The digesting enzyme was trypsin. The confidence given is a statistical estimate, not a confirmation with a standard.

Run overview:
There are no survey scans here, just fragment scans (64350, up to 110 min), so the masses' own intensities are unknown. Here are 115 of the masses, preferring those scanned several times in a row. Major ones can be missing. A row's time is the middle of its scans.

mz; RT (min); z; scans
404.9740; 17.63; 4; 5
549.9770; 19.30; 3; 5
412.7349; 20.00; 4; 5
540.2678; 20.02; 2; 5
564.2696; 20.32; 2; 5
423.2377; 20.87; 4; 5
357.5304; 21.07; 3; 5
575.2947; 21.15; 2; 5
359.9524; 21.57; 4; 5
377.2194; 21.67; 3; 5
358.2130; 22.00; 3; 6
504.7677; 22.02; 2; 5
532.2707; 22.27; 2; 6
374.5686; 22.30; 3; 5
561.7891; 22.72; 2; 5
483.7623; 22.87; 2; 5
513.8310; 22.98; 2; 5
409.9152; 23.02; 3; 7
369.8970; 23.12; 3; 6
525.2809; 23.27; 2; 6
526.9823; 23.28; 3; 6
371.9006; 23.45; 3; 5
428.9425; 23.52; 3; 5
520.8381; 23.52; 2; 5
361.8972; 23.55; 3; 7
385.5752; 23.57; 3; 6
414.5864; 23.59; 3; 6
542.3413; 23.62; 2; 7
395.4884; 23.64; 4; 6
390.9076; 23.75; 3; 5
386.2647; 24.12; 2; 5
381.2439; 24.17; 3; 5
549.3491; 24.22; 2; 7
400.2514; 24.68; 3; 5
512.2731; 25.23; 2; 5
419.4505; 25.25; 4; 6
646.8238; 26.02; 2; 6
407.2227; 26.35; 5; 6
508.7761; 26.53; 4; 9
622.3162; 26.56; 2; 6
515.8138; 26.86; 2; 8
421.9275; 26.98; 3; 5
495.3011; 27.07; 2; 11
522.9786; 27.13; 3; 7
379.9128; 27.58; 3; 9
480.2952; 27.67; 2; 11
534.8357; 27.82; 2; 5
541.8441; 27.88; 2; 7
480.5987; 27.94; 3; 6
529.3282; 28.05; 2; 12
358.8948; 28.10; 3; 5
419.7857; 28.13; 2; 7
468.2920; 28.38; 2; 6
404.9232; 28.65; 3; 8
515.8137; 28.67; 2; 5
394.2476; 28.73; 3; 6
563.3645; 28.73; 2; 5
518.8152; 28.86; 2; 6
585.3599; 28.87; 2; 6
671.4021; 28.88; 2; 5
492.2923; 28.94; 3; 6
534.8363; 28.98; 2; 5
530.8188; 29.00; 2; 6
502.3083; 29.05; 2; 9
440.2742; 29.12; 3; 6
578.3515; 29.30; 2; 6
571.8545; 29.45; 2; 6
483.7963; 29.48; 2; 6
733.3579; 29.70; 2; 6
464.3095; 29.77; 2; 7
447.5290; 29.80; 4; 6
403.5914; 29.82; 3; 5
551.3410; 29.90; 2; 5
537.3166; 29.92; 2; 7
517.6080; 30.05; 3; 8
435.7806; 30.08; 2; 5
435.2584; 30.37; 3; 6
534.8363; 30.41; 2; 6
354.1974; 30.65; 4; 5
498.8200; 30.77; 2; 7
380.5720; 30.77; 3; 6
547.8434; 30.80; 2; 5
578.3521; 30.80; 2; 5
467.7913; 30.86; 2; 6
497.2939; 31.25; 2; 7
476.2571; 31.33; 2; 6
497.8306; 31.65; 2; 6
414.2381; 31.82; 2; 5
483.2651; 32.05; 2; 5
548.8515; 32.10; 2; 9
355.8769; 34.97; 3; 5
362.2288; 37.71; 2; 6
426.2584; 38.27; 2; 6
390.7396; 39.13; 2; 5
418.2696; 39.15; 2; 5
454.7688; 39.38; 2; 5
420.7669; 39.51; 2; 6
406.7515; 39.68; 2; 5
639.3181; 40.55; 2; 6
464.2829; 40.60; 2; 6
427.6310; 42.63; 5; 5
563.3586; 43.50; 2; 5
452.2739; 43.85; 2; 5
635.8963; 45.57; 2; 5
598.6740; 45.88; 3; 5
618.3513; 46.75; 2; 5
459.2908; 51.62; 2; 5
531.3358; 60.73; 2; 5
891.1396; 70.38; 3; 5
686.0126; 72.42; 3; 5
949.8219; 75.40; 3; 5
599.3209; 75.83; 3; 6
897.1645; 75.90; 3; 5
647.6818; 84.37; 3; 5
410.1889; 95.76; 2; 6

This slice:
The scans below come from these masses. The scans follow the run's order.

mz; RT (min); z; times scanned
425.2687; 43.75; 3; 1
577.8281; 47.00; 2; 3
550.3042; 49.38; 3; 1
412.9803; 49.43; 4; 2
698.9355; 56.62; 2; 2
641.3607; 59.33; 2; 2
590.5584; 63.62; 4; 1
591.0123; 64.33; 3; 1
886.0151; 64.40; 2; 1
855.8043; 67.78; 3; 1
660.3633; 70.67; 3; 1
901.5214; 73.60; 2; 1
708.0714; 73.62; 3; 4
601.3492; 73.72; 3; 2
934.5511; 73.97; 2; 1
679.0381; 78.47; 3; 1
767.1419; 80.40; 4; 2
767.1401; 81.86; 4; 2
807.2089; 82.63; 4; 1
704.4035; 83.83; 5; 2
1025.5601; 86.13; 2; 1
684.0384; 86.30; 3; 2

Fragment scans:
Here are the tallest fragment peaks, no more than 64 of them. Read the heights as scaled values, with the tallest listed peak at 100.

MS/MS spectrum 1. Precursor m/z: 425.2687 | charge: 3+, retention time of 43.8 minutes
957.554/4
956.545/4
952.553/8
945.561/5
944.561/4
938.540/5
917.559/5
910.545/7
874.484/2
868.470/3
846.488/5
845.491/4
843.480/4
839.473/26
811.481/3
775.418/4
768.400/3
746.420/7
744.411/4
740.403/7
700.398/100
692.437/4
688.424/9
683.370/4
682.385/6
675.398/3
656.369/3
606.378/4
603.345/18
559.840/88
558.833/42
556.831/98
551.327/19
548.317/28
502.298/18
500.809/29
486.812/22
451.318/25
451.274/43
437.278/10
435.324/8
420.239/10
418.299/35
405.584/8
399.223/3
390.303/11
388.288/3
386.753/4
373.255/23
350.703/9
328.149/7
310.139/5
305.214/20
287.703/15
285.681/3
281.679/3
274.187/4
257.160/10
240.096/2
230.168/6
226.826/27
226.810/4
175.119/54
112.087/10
Candidates, best first: {"(tmtpro)-LRPTEVVR": "99%"}
Peak identities: imm R-NH3 at 112.087 | y1 at 175.119 | y2-NH3 at 257.160 | y2 at 274.187 | b2++ at 287.703 | tag ion at 305.214 | internal PTE-H2O at 310.139 | internal PTE at 328.149 | y6++ at 350.703 | y3 at 373.255 | b4++ at 386.753 | a1 at 390.303 | b1 at 418.299 | y7-NH3++ at 420.239 | b5++ at 451.274 | b6++ at 500.809 | y4 at 502.298 | y5 at 603.345 | y6-H2O at 682.385 | y6-NH3 at 683.370 | y6 at 700.398 | y7-NH3 at 839.473

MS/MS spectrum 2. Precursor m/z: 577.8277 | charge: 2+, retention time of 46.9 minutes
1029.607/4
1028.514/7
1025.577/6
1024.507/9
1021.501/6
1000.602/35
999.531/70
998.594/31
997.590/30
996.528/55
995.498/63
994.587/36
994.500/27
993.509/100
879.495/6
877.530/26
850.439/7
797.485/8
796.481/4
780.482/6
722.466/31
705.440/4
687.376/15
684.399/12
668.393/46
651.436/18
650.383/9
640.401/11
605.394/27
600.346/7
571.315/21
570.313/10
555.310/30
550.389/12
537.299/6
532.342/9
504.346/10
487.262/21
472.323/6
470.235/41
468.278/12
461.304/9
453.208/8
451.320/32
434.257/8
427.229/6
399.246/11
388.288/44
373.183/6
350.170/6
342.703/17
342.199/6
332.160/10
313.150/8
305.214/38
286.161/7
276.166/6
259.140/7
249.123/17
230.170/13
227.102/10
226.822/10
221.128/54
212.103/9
Candidates, best first: {"(tmtpro)-YSLPNTR": "95%"}
Peak identities: y2-NH3 at 259.140 | y2 at 276.166 | tag ion at 305.214 | y3-NH3 at 373.183 | b1 at 468.278 | y4-NH3 at 470.235 | y4 at 487.262 | b2-H2O at 537.299 | b2 at 555.310 | y5 at 600.346 | a3 at 640.401 | b3-H2O at 650.383 | b3 at 668.393 | y6 at 687.376 | b5 at 879.495
Likely also present: (tmtpro)-EHILLAR, 2+, precursor 578.36. Ions: y4 at 472.323 | b2 at 571.315 | b3 at 684.399 | y6 at 722.466 | b4 at 797.485

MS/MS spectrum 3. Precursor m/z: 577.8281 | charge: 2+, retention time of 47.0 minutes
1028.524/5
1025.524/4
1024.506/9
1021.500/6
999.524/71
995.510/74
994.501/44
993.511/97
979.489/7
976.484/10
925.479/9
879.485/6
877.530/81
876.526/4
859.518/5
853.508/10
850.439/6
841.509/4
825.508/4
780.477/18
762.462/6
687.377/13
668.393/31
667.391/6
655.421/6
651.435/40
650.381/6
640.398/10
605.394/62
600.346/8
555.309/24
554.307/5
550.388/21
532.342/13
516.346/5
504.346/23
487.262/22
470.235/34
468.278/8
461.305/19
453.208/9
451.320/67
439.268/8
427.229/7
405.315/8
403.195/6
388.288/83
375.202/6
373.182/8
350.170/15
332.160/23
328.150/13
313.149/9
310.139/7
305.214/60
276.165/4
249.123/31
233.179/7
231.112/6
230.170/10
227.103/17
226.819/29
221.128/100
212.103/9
Same precursor as scan 2 and at about the same time. The peaks in common include scan 2's b1, b2, b3, b5, y2, y4, y5 and y6.
Candidates, best first: {"(tmtpro)-YSLPNTR": "90%"}
Peak identities: y2 at 276.165 | tag ion at 305.214 | y3-NH3 at 373.182 | b1 at 468.278 | y4-NH3 at 470.235 | y4 at 487.262 | b2 at 555.309 | y5 at 600.346 | a3 at 640.398 | b3-H2O at 650.381 | b3 at 668.393 | y6 at 687.377 | b5 at 879.485

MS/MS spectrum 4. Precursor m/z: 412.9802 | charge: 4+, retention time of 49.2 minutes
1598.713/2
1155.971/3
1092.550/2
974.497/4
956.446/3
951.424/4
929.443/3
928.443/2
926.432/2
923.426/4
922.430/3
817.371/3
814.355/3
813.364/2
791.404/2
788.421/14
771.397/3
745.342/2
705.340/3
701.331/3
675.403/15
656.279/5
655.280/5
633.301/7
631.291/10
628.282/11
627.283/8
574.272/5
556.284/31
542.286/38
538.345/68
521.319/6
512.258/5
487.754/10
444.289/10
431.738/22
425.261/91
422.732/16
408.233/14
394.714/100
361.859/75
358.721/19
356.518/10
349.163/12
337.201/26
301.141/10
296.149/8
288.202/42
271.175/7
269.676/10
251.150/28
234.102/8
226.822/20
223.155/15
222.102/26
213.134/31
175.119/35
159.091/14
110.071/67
Candidates, best first: {"(tmtpro)-RPDDWHLHLR": "99%"}
Peak identities: imm H at 110.071 | imm W at 159.091 | y1 at 175.119 | y3++ at 213.134 | internal HL-CO at 223.155 | internal HL at 251.150 | y4++ at 269.676 | y2-NH3 at 271.175 | y2 at 288.202 | b3++ at 337.201 | b4++ at 394.714 | y3-NH3 at 408.233 | y6-NH3++ at 422.732 | y3 at 425.261 | b5++ at 487.754 | y4-NH3 at 521.319 | y4 at 538.345 | b6++ at 556.284 | y5 at 675.403 | b4-NH3 at 771.397 | b4 at 788.421 | b5 at 974.497

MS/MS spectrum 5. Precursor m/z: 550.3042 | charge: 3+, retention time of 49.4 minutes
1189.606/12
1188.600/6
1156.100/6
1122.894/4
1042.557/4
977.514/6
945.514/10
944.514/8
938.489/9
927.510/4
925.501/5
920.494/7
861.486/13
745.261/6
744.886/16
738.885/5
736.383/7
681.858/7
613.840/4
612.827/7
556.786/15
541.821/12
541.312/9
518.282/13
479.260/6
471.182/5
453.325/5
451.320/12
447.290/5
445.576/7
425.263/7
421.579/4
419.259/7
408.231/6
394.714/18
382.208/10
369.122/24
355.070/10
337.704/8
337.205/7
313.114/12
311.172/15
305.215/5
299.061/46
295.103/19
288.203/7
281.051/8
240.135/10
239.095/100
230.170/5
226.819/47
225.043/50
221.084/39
Same neutral mass as scan 4, in a different charge state and at about the same time. Recurring here: scan 4's b3++, b4++, y2 and y3.
Candidates, best first: {"(tmtpro)-RPDDWHLHLR": "90%"}
Peak identities: y2 at 288.203 | tag ion at 305.215 | b3++ at 337.205 | b4++ at 394.714 | y3-NH3 at 408.231 | y3 at 425.263 | b7++ at 612.827 | y6 at 861.486 | y9 at 1188.600

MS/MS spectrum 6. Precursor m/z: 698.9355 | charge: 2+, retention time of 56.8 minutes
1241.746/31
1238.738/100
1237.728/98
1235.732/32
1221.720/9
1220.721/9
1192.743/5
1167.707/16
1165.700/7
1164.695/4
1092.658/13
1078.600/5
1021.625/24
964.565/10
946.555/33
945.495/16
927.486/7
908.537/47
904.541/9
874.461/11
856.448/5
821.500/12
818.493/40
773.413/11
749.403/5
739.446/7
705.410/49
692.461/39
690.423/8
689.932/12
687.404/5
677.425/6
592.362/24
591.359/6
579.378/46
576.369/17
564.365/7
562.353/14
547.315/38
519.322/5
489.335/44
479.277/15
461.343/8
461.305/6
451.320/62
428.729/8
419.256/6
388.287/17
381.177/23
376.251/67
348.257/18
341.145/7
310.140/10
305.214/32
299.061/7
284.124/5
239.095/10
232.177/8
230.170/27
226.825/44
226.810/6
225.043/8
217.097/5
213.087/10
Candidates, best first: {"(tmtpro)-AISELQK(tmtpro)": "55%", "(tmtpro)-ALSEIQK(tmtpro)": "30%", "(tmtpro)-ALSELQK(tmtpro)": "10%"}
I/L variants: identical fragment masses.
Peak identities (first sequence): tag ion at 305.214 | a1 at 348.257 | b1 at 376.251 | y1 at 451.320 | a2 at 461.343 | b2 at 489.335 | y2-NH3 at 562.353 | b3 at 576.369 | y2 at 579.378 | b4-H2O at 687.404 | prec-H2O++ at 689.932 | prec-NH3++ at 690.423 | y3 at 692.461 | b4 at 705.410 | b5 at 818.493 | y4 at 821.500 | y5 at 908.537 | b6 at 946.555 | y6 at 1021.625

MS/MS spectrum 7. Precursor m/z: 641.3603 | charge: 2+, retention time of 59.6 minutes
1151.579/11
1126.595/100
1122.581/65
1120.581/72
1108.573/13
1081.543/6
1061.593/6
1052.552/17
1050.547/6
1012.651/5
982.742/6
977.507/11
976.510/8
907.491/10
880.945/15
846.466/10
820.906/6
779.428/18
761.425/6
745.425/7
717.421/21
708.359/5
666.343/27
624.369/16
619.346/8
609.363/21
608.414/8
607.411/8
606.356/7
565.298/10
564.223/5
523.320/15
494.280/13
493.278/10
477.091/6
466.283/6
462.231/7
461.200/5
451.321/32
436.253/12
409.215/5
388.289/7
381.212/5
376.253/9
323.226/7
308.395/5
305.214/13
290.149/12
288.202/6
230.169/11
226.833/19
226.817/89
Candidates, best first: {"(tmtpro)-METIQSLR": "99%"}
Peak identities: y2 at 288.202 | tag ion at 305.214 | b1 at 436.253 | b2 at 565.298 | b3 at 666.343 | y6 at 717.421 | b4 at 779.428 | y7 at 846.466 | b5 at 907.491 | b6-H2O at 976.510

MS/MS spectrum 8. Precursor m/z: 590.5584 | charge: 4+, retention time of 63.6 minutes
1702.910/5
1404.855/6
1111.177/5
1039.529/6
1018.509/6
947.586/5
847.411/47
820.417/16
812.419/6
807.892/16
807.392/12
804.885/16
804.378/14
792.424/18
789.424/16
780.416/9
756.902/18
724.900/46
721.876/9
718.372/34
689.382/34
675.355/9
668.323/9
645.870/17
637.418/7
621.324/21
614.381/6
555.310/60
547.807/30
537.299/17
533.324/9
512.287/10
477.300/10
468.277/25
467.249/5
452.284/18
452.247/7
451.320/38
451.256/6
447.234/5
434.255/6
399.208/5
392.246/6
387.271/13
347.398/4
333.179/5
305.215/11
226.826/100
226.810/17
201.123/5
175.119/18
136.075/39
Candidates, best first: {"(tmtpro)-YSYEASLM(ox)ALHDRDVIR": "99%"}
Peak identities: imm Y at 136.075 | y1 at 175.119 | tag ion at 305.215 | y3 at 387.271 | y7-NH3++ at 447.234 | y11+++ at 452.247 | b1 at 468.277 | y8++ at 512.287 | b2-H2O at 537.299 | y9++ at 547.807 | b2 at 555.310 | y10++ at 621.324 | b3 at 718.372 | y13-CH4SO++ at 724.900 | y13++ at 756.902 | y14-H2O++ at 812.419 | b4 at 847.411

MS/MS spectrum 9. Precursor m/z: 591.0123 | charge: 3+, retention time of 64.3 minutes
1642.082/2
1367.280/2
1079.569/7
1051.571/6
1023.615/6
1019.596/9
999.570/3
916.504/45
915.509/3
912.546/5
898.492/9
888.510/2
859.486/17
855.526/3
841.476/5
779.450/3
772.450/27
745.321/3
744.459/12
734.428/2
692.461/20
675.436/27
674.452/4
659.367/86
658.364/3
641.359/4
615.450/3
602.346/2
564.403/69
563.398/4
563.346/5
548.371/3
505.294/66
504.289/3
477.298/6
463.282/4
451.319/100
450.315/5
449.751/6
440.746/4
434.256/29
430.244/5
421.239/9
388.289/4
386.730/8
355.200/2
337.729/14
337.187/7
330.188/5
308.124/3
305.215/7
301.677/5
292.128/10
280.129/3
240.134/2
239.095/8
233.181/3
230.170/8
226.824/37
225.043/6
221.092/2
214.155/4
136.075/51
Candidates, best first: {"(tmtpro)-EAPGLSGYQLK(tmtpro)": "99%"}
Peak identities: imm Y at 136.075 | internal GY at 221.092 | internal YQ at 292.128 | tag ion at 305.215 | internal SGY at 308.124 | internal PGLS at 355.200 | b1 at 434.256 | y1 at 451.319 | a2 at 477.298 | b2 at 505.294 | y2 at 564.403 | b3 at 602.346 | b4-H2O at 641.359 | b4 at 659.367 | y3-H2O at 674.452 | y3-NH3 at 675.436 | y3 at 692.461 | a5 at 744.459 | b5 at 772.450 | b6-H2O at 841.476 | y4 at 855.526 | b6 at 859.486 | a7 at 888.510 | b7-H2O at 898.492 | y5 at 912.546 | b7 at 916.504 | y6 at 999.570 | a8 at 1051.571 | b8 at 1079.569

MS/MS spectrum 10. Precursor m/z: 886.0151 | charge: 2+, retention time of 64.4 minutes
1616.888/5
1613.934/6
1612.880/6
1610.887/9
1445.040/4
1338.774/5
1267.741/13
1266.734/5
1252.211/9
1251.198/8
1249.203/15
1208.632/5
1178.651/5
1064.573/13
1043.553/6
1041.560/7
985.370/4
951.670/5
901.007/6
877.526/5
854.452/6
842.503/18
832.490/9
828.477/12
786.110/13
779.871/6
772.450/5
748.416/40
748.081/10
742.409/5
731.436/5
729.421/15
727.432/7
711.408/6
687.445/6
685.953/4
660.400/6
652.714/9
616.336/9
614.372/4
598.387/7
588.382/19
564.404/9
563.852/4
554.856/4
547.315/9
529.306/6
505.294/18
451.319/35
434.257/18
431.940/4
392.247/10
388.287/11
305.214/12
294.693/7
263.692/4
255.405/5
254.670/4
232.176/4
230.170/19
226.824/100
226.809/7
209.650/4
Same neutral mass as scan 9, in a different charge state and at about the same time. The peaks in common include scan 9's b1, b2, b5, y1 and y2.
Candidates, best first: {"(tmtpro)-EAPGLSGYQLK(tmtpro)": "90%"}
Peak identities: tag ion at 305.214 | b1 at 434.257 | y1 at 451.319 | b2 at 505.294 | y2 at 564.404 | b5 at 772.450 | y9 at 1266.734

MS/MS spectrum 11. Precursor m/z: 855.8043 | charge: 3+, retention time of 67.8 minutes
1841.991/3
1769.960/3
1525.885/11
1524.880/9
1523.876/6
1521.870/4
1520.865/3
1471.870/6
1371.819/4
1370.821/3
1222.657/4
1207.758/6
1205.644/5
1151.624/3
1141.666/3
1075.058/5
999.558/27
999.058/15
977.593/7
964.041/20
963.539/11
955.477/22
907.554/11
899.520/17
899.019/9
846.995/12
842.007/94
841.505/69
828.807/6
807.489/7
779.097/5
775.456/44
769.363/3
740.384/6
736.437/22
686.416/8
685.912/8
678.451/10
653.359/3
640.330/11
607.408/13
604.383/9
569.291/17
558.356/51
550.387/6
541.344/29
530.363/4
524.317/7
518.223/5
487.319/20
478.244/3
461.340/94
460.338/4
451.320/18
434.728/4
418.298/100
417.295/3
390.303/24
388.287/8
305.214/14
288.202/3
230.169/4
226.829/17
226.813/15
Candidates, best first: {"(tmtpro)-IC(triox)AEDPITYK(tmtpro)PHPGVIR": "90%"}
Peak identities: y2 at 288.202 | tag ion at 305.214 | a1 at 390.303 | b1 at 418.298 | y5-NH3 at 524.317 | y5 at 541.344 | b2 at 569.291 | y8++ at 604.383 | b3 at 640.330 | y9++ at 685.912 | y9++ isotope at 686.416 | y10++ at 736.437 | b4 at 769.363 | y7 at 775.456 | y12++ at 841.505 | y12++ isotope at 842.007 | y13++ at 899.019 | y13++ isotope at 899.520 | internal PITYK(tmtpro) at 907.554 | y14++ at 963.539 | y14++ isotope at 964.041 | y15++ at 999.058 | y15++ isotope at 999.558 | y8 at 1207.758 | y9 at 1370.821 | y9 isotope at 1371.819 | y10 at 1471.870

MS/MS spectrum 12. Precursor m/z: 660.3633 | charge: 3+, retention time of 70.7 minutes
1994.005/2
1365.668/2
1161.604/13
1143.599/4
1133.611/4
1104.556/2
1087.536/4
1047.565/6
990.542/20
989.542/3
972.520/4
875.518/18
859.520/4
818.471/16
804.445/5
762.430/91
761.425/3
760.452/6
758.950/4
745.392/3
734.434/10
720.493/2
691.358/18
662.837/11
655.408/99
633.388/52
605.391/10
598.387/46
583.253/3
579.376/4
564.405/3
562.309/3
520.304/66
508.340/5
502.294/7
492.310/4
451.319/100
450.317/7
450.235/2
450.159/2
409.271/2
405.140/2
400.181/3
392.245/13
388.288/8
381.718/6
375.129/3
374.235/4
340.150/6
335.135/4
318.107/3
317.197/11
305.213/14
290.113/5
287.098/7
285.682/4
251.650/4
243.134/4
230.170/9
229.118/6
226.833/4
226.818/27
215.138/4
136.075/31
Candidates, best first: {"(tmtpro)-SQLELDGNYGFK(tmtpro)": "99%"}
Peak identities: imm Y at 136.075 | internal LE-CO at 215.138 | internal LD at 229.118 | internal LE at 243.134 | internal DGN at 287.098 | tag ion at 305.213 | internal GNY at 335.135 | b1 at 392.245 | internal LDGN at 400.181 | internal DGNY at 450.159 | y1 at 451.319 | a2 at 492.310 | b2-H2O at 502.294 | b2 at 520.304 | y2 at 598.387 | a3 at 605.391 | b3 at 633.388 | y3 at 655.408 | a4 at 734.434 | b4 at 762.430 | y4 at 818.471 | b5 at 875.518 | y6 at 989.542 | b6 at 990.542 | b7 at 1047.565 | y7-NH3 at 1087.536 | y7 at 1104.556 | a8 at 1133.611 | b8-H2O at 1143.599 | b8 at 1161.604

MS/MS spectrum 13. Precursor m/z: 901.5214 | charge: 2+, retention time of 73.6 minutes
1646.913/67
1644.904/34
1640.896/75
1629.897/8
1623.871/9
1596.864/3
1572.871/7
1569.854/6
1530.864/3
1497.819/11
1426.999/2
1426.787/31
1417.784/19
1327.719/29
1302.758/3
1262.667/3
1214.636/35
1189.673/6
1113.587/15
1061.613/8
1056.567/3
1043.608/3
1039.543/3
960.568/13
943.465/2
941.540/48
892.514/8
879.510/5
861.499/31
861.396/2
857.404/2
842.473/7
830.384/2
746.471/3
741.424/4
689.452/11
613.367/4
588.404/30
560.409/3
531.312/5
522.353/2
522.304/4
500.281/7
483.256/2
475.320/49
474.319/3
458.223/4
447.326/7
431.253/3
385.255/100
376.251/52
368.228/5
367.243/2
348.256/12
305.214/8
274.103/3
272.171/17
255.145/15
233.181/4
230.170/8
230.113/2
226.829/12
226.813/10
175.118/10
Candidates, best first: {"(tmtpro)-AVITGDVTQIDLPR": "99%"}
Peak identities: y1 at 175.118 | internal TQ at 230.113 | y2-NH3 at 255.145 | y2 at 272.171 | internal TGD at 274.103 | tag ion at 305.214 | a1 at 348.256 | y3-H2O at 367.243 | y3-NH3 at 368.228 | b1 at 376.251 | y3 at 385.255 | a2 at 447.326 | internal TQID at 458.223 | b2 at 475.320 | y4-NH3 at 483.256 | y4 at 500.281 | a3 at 560.409 | b3 at 588.404 | y5 at 613.367 | b4 at 689.452 | y6 at 741.424 | b5 at 746.471 | y7 at 842.473 | b6 at 861.499 | prec-H2O++ at 892.514 | y8 at 941.540 | b7 at 960.568 | y9-NH3 at 1039.543 | b8-H2O at 1043.608 | y9 at 1056.567 | b8 at 1061.613 | y10 at 1113.587 | b9 at 1189.673 | y11 at 1214.636 | b10 at 1302.758 | y12 at 1327.719 | b11 at 1417.784 | y13 at 1426.787 | b12 at 1530.864

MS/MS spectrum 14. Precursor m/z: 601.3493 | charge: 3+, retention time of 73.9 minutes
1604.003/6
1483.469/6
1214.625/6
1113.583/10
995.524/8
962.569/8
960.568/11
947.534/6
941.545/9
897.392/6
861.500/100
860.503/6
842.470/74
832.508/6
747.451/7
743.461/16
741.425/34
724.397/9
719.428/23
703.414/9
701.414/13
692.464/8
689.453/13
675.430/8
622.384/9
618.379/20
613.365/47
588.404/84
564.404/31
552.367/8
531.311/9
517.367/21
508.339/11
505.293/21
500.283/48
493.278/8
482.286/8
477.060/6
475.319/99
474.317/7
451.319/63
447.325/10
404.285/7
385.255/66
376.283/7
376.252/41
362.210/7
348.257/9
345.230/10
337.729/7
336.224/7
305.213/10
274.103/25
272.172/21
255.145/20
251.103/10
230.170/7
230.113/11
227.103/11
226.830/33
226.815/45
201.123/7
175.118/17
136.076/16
Same neutral mass as scan 13, at another charge and at about the same time. The peaks in common include scan 13's y3, y4, y5, y6, y7, y8, y10 and y11.
Candidates, best first: {"(tmtpro)-AVITGDVTQIDLPR": "99%"}
Peak identities: y1 at 175.118 | internal VT at 201.123 | internal TQ at 230.113 | y2-NH3 at 255.145 | y2 at 272.172 | internal TGD at 274.103 | tag ion at 305.213 | a1 at 348.257 | y6-H2O++ at 362.210 | b1 at 376.252 | y3 at 385.255 | a2 at 447.325 | b2 at 475.319 | y4 at 500.283 | b3 at 588.404 | y5 at 613.365 | b4 at 689.453 | y6-NH3 at 724.397 | y6 at 741.425 | y7 at 842.470 | b6 at 861.500 | y8 at 941.545 | b7 at 960.568 | y10 at 1113.583 | y11 at 1214.625

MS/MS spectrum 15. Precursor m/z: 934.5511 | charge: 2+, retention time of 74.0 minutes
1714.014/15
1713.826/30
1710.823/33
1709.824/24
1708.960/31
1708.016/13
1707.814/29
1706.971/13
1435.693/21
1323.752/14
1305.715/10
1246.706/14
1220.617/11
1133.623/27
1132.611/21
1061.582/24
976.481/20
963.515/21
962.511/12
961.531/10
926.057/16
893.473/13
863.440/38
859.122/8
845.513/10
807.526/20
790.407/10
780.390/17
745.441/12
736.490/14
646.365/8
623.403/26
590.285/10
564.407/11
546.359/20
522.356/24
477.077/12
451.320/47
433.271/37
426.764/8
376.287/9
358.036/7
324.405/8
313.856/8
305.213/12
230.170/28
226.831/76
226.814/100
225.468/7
Candidates, best first: {"(tmtpro)-QISDDVVALTAK(tmtpro)": "99%"}
Peak identities: tag ion at 305.213 | b1 at 433.271 | y1 at 451.320 | y2 at 522.356 | b2 at 546.359 | y3 at 623.403 | y4 at 736.490 | y5 at 807.526 | b5 at 863.440 | b6 at 962.511 | b7 at 1061.582 | b8 at 1132.611 | b8 isotope at 1133.623 | y10-NH3 at 1305.715
Likely also present: (tmtpro)-ESQMIWSLGASAER, 2+, precursor 934.98. Ions: y6 at 590.285 | b4 at 780.390 | y8 at 790.407 | b5 at 893.473 | y9 at 976.481 | y11 at 1220.617 | y13 at 1435.693

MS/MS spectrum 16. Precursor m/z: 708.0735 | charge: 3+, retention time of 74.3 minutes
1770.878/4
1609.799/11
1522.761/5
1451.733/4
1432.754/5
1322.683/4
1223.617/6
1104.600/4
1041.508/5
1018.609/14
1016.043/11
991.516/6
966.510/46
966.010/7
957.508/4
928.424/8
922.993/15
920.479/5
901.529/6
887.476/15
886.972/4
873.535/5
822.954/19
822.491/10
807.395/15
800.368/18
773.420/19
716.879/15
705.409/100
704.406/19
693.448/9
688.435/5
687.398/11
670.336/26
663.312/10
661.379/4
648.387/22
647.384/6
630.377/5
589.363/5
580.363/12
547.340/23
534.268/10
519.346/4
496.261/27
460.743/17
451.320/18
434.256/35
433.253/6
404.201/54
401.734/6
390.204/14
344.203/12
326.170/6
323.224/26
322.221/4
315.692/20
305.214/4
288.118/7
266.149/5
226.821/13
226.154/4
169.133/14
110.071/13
Candidates, best first: {"(tmtpro)-YSDHIALPVEIEK(tmtpro)": "99%"}
Peak identities: imm H at 110.071 | tag ion at 305.214 | internal PVE at 326.170 | b4++ at 404.201 | y1 at 451.320 | b5++ at 460.743 | b6++ at 496.261 | y2 at 580.363 | b3 at 670.336 | y3 at 693.448 | b4 at 807.395 | y4 at 822.491 | b5 at 920.479 | b6 at 991.516 | y6 at 1018.609 | b7 at 1104.600

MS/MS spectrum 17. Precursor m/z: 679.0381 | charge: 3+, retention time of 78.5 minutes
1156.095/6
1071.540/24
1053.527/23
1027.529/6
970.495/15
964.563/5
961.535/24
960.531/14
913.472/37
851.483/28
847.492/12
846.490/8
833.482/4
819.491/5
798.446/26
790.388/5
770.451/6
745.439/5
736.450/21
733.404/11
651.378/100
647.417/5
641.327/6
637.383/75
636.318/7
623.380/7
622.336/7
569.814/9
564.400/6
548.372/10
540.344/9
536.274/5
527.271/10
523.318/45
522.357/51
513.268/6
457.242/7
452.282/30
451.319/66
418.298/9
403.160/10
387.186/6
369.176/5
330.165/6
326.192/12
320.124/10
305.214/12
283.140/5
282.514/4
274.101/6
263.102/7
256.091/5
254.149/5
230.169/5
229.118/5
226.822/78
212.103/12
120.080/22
Candidates, best first: {"(tmtpro)-FAQFDGTLDVDAK(tmtpro)": "99%"}
Peak identities: imm F at 120.080 | internal LD at 229.118 | internal DGT-H2O at 256.091 | internal FD at 263.102 | internal DGT at 274.101 | tag ion at 305.214 | internal FDG at 320.124 | internal TLD at 330.165 | internal DGTL at 387.186 | y1 at 451.319 | b1 at 452.282 | y2 at 522.357 | b2 at 523.318 | a3 at 623.380 | y3 at 637.383 | b3 at 651.378 | y4 at 736.450 | a4 at 770.451 | b4 at 798.446 | y5 at 851.483 | b5 at 913.472 | y6 at 964.563 | b6 at 970.495 | b7-H2O at 1053.527 | b7 at 1071.540

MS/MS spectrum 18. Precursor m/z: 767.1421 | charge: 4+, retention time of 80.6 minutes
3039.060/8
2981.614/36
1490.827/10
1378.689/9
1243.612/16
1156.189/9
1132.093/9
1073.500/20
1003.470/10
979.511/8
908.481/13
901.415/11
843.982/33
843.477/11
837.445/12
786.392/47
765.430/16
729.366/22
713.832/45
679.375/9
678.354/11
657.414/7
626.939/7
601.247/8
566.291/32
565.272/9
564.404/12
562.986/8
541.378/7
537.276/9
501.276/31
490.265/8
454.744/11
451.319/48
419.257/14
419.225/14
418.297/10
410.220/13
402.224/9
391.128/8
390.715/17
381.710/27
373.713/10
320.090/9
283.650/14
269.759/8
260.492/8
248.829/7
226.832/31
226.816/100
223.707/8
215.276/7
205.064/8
Candidates, best first: {"(tmtpro)-NM(ox)ITGAAQM(ox)DGAILVVAATDGPMPQTR": "90%"}
Peak identities: internal M(ox)DG at 320.090 | internal QM(ox)D at 391.128 | b1 at 419.257 | y4 at 501.276 | b2 at 566.291 | b3 at 679.375 | y6 at 729.366 | y7 at 786.392 | b5 at 837.445 | y8 at 901.415 | b6 at 908.481 | b7 at 979.511 | y10 at 1073.500 | y12 at 1243.612

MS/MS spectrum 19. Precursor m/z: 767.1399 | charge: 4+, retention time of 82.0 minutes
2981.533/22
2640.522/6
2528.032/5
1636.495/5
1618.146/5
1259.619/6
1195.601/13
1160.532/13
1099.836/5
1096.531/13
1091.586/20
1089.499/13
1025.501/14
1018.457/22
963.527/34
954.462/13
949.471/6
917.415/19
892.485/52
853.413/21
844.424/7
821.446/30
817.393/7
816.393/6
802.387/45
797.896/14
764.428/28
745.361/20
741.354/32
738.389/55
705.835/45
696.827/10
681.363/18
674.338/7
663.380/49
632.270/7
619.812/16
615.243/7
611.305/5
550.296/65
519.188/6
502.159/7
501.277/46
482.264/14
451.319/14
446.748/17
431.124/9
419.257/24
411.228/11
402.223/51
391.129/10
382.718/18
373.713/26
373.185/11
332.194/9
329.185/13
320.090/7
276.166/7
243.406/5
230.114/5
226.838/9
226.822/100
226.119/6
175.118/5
Candidates, best first: {"(tmtpro)-NMITGAAQM(ox)DGAILVVAATDGPM(ox)PQTR": "99%"}
Peak identities: y1 at 175.118 | internal PQ at 226.119 | internal QT at 230.114 | y2 at 276.166 | internal M(ox)DG at 320.090 | y6++ at 373.185 | internal QM(ox)D at 391.129 | b1 at 419.257 | y4 at 501.277 | b2 at 550.296 | b3 at 663.380 | y6-CH4SO at 681.363 | y7-CH4SO at 738.389 | y6 at 745.361 | b4 at 764.428 | y7 at 802.387 | b5 at 821.446 | y8-CH4SO at 853.413 | b6 at 892.485 | y8 at 917.415 | y9-CH4SO at 954.462 | b7 at 963.527 | y9 at 1018.457 | y10-CH4SO at 1025.501 | y10 at 1089.499 | b8 at 1091.586 | y11-CH4SO at 1096.531 | y11 at 1160.532 | y12-CH4SO at 1195.601

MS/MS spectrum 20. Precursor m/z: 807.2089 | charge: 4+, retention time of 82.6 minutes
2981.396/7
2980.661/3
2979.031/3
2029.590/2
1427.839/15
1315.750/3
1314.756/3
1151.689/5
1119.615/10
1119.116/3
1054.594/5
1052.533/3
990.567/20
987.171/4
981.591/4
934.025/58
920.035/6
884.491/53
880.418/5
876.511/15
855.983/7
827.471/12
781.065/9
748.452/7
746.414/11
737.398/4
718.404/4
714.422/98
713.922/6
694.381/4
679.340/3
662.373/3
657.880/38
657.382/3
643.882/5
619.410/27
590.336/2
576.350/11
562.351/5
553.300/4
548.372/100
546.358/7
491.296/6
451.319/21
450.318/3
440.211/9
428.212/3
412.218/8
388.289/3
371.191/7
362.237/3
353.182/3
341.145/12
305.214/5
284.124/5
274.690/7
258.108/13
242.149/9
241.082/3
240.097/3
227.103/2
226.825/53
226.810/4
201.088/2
Candidates, best first: unidentified

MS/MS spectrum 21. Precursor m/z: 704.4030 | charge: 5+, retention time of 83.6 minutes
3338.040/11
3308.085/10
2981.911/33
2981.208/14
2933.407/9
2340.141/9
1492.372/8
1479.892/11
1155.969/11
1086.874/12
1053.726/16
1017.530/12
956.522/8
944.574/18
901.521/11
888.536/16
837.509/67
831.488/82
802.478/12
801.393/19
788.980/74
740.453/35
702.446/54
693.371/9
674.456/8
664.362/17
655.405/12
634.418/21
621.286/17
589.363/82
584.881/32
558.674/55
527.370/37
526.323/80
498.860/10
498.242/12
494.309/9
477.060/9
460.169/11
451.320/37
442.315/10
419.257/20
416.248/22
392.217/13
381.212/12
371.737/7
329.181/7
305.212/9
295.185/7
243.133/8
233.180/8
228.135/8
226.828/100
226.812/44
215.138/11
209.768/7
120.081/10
Candidates, best first: {"(tmtpro)-NLGIELTDDQLNITPPPDVN(deam)GLK(tmtpro)K(tmtpro)": "99%"}
Peak identities: internal LT at 215.138 | internal LN at 228.135 | internal IE at 243.133 | tag ion at 305.212 | internal NIT at 329.181 | b1 at 419.257 | y2++ at 442.315 | y1 at 451.320 | internal TDDQ at 460.169 | y3++ at 498.860 | y9+++ at 526.323 | y4++ at 527.370 | y10+++ at 558.674 | y5++ at 584.881 | b3 at 589.363 | internal PPPDVN(deam) at 621.286 | y6++ at 634.418 | a4 at 674.456 | b4 at 702.446 | y8++ at 740.453 | y9++ at 788.980 | b5 at 831.488 | y10++ at 837.509 | b6 at 944.574 | y4 at 1053.726 | y8 at 1479.892

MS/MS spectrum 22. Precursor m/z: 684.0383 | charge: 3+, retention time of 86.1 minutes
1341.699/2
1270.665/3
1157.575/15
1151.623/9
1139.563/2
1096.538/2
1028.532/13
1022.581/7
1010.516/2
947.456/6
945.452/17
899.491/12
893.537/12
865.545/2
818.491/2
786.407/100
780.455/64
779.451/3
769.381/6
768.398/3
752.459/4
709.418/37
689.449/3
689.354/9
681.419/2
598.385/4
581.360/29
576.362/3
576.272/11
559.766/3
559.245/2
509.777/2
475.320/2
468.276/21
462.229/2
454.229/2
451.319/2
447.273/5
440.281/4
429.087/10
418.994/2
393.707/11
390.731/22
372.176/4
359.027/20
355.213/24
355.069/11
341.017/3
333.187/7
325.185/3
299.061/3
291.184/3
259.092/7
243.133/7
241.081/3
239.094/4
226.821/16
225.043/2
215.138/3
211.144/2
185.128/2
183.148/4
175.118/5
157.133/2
Candidates, best first: {"(tmtpro)-YLQALEELPLNEGTR": "90%"}
Peak identities: internal AL-CO at 157.133 | y1 at 175.118 | internal LP-CO at 183.148 | internal AL at 185.128 | internal LP at 211.144 | internal LE-CO at 215.138 | internal EE-H2O at 241.081 | internal LE at 243.133 | internal EE at 259.092 | internal PLN at 325.185 | y3 at 333.187 | internal LEE at 372.176 | y7++ at 393.707 | a1 at 440.281 | internal PLNE at 454.229 | y4 at 462.229 | b1 at 468.276 | y5-NH3 at 559.245 | y5 at 576.272 | b2 at 581.360 | a3 at 681.419 | y6 at 689.354 | b3 at 709.418 | a4 at 752.459 | y7-H2O at 768.398 | y7-NH3 at 769.381 | b4 at 780.455 | y7 at 786.407 | a5 at 865.545 | b5 at 893.537 | y8 at 899.491 | y9-H2O at 1010.516 | b6 at 1022.581 | y9 at 1028.532 | y10-H2O at 1139.563 | b7 at 1151.623 | y10 at 1157.575 | y11 at 1270.665 | y12 at 1341.699

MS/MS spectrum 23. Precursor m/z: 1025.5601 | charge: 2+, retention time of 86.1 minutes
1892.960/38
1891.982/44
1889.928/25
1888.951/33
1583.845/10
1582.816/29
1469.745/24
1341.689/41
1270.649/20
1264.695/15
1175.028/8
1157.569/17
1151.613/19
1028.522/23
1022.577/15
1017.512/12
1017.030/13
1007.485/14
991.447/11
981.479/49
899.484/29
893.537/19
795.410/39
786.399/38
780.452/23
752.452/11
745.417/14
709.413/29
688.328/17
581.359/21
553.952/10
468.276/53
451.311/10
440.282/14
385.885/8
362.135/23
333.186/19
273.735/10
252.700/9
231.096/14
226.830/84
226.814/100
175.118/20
Same neutral mass as scan 22, in a different charge state and at about the same time. Shared peaks include scan 22's y1, y3, y7, y8, y9, y10, y11 and y12.
Candidates, best first: {"(tmtpro)-YLQALEELPLNEGTR": "99%"}
Peak identities: y1 at 175.118 | y3 at 333.186 | a1 at 440.282 | b1 at 468.276 | b2 at 581.359 | b3 at 709.413 | a4 at 752.452 | b4 at 780.452 | y7 at 786.399 | b5 at 893.537 | y8 at 899.484 | prec-NH3++ at 1017.030 | b6 at 1022.577 | y9 at 1028.522 | b7 at 1151.613 | y10 at 1157.569 | b8 at 1264.695 | y11 at 1270.649 | y12 at 1341.689 | y13 at 1469.745 | y14 at 1582.816

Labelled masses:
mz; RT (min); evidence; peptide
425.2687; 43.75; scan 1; (tmtpro)-LRPTEVVR
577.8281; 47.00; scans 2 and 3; (tmtpro)-YSLPNTR
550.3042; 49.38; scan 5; (tmtpro)-RPDDWHLHLR
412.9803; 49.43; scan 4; (tmtpro)-RPDDWHLHLR
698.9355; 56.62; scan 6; (tmtpro)-AISELQK(tmtpro) (I or L uncertain)
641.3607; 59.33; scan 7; (tmtpro)-METIQSLR
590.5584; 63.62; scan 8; (tmtpro)-YSYEASLM(ox)ALHDRDVIR
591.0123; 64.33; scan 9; (tmtpro)-EAPGLSGYQLK(tmtpro)
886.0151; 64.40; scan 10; (tmtpro)-EAPGLSGYQLK(tmtpro)
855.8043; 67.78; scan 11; (tmtpro)-IC(triox)AEDPITYK(tmtpro)PHPGVIR
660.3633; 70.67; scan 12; (tmtpro)-SQLELDGNYGFK(tmtpro)
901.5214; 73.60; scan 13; (tmtpro)-AVITGDVTQIDLPR
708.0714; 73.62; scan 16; (tmtpro)-YSDHIALPVEIEK(tmtpro)
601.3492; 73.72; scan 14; (tmtpro)-AVITGDVTQIDLPR
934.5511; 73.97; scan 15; (tmtpro)-QISDDVVALTAK(tmtpro)
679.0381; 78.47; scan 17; (tmtpro)-FAQFDGTLDVDAK(tmtpro)
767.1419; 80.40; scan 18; (tmtpro)-NM(ox)ITGAAQM(ox)DGAILVVAATDGPMPQTR
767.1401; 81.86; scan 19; (tmtpro)-NMITGAAQM(ox)DGAILVVAATDGPM(ox)PQTR
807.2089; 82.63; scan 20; not assigned
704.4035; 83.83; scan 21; (tmtpro)-NLGIELTDDQLNITPPPDVN(deam)GLK(tmtpro)K(tmtpro)
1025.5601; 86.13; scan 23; (tmtpro)-YLQALEELPLNEGTR
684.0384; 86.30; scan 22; (tmtpro)-YLQALEELPLNEGTR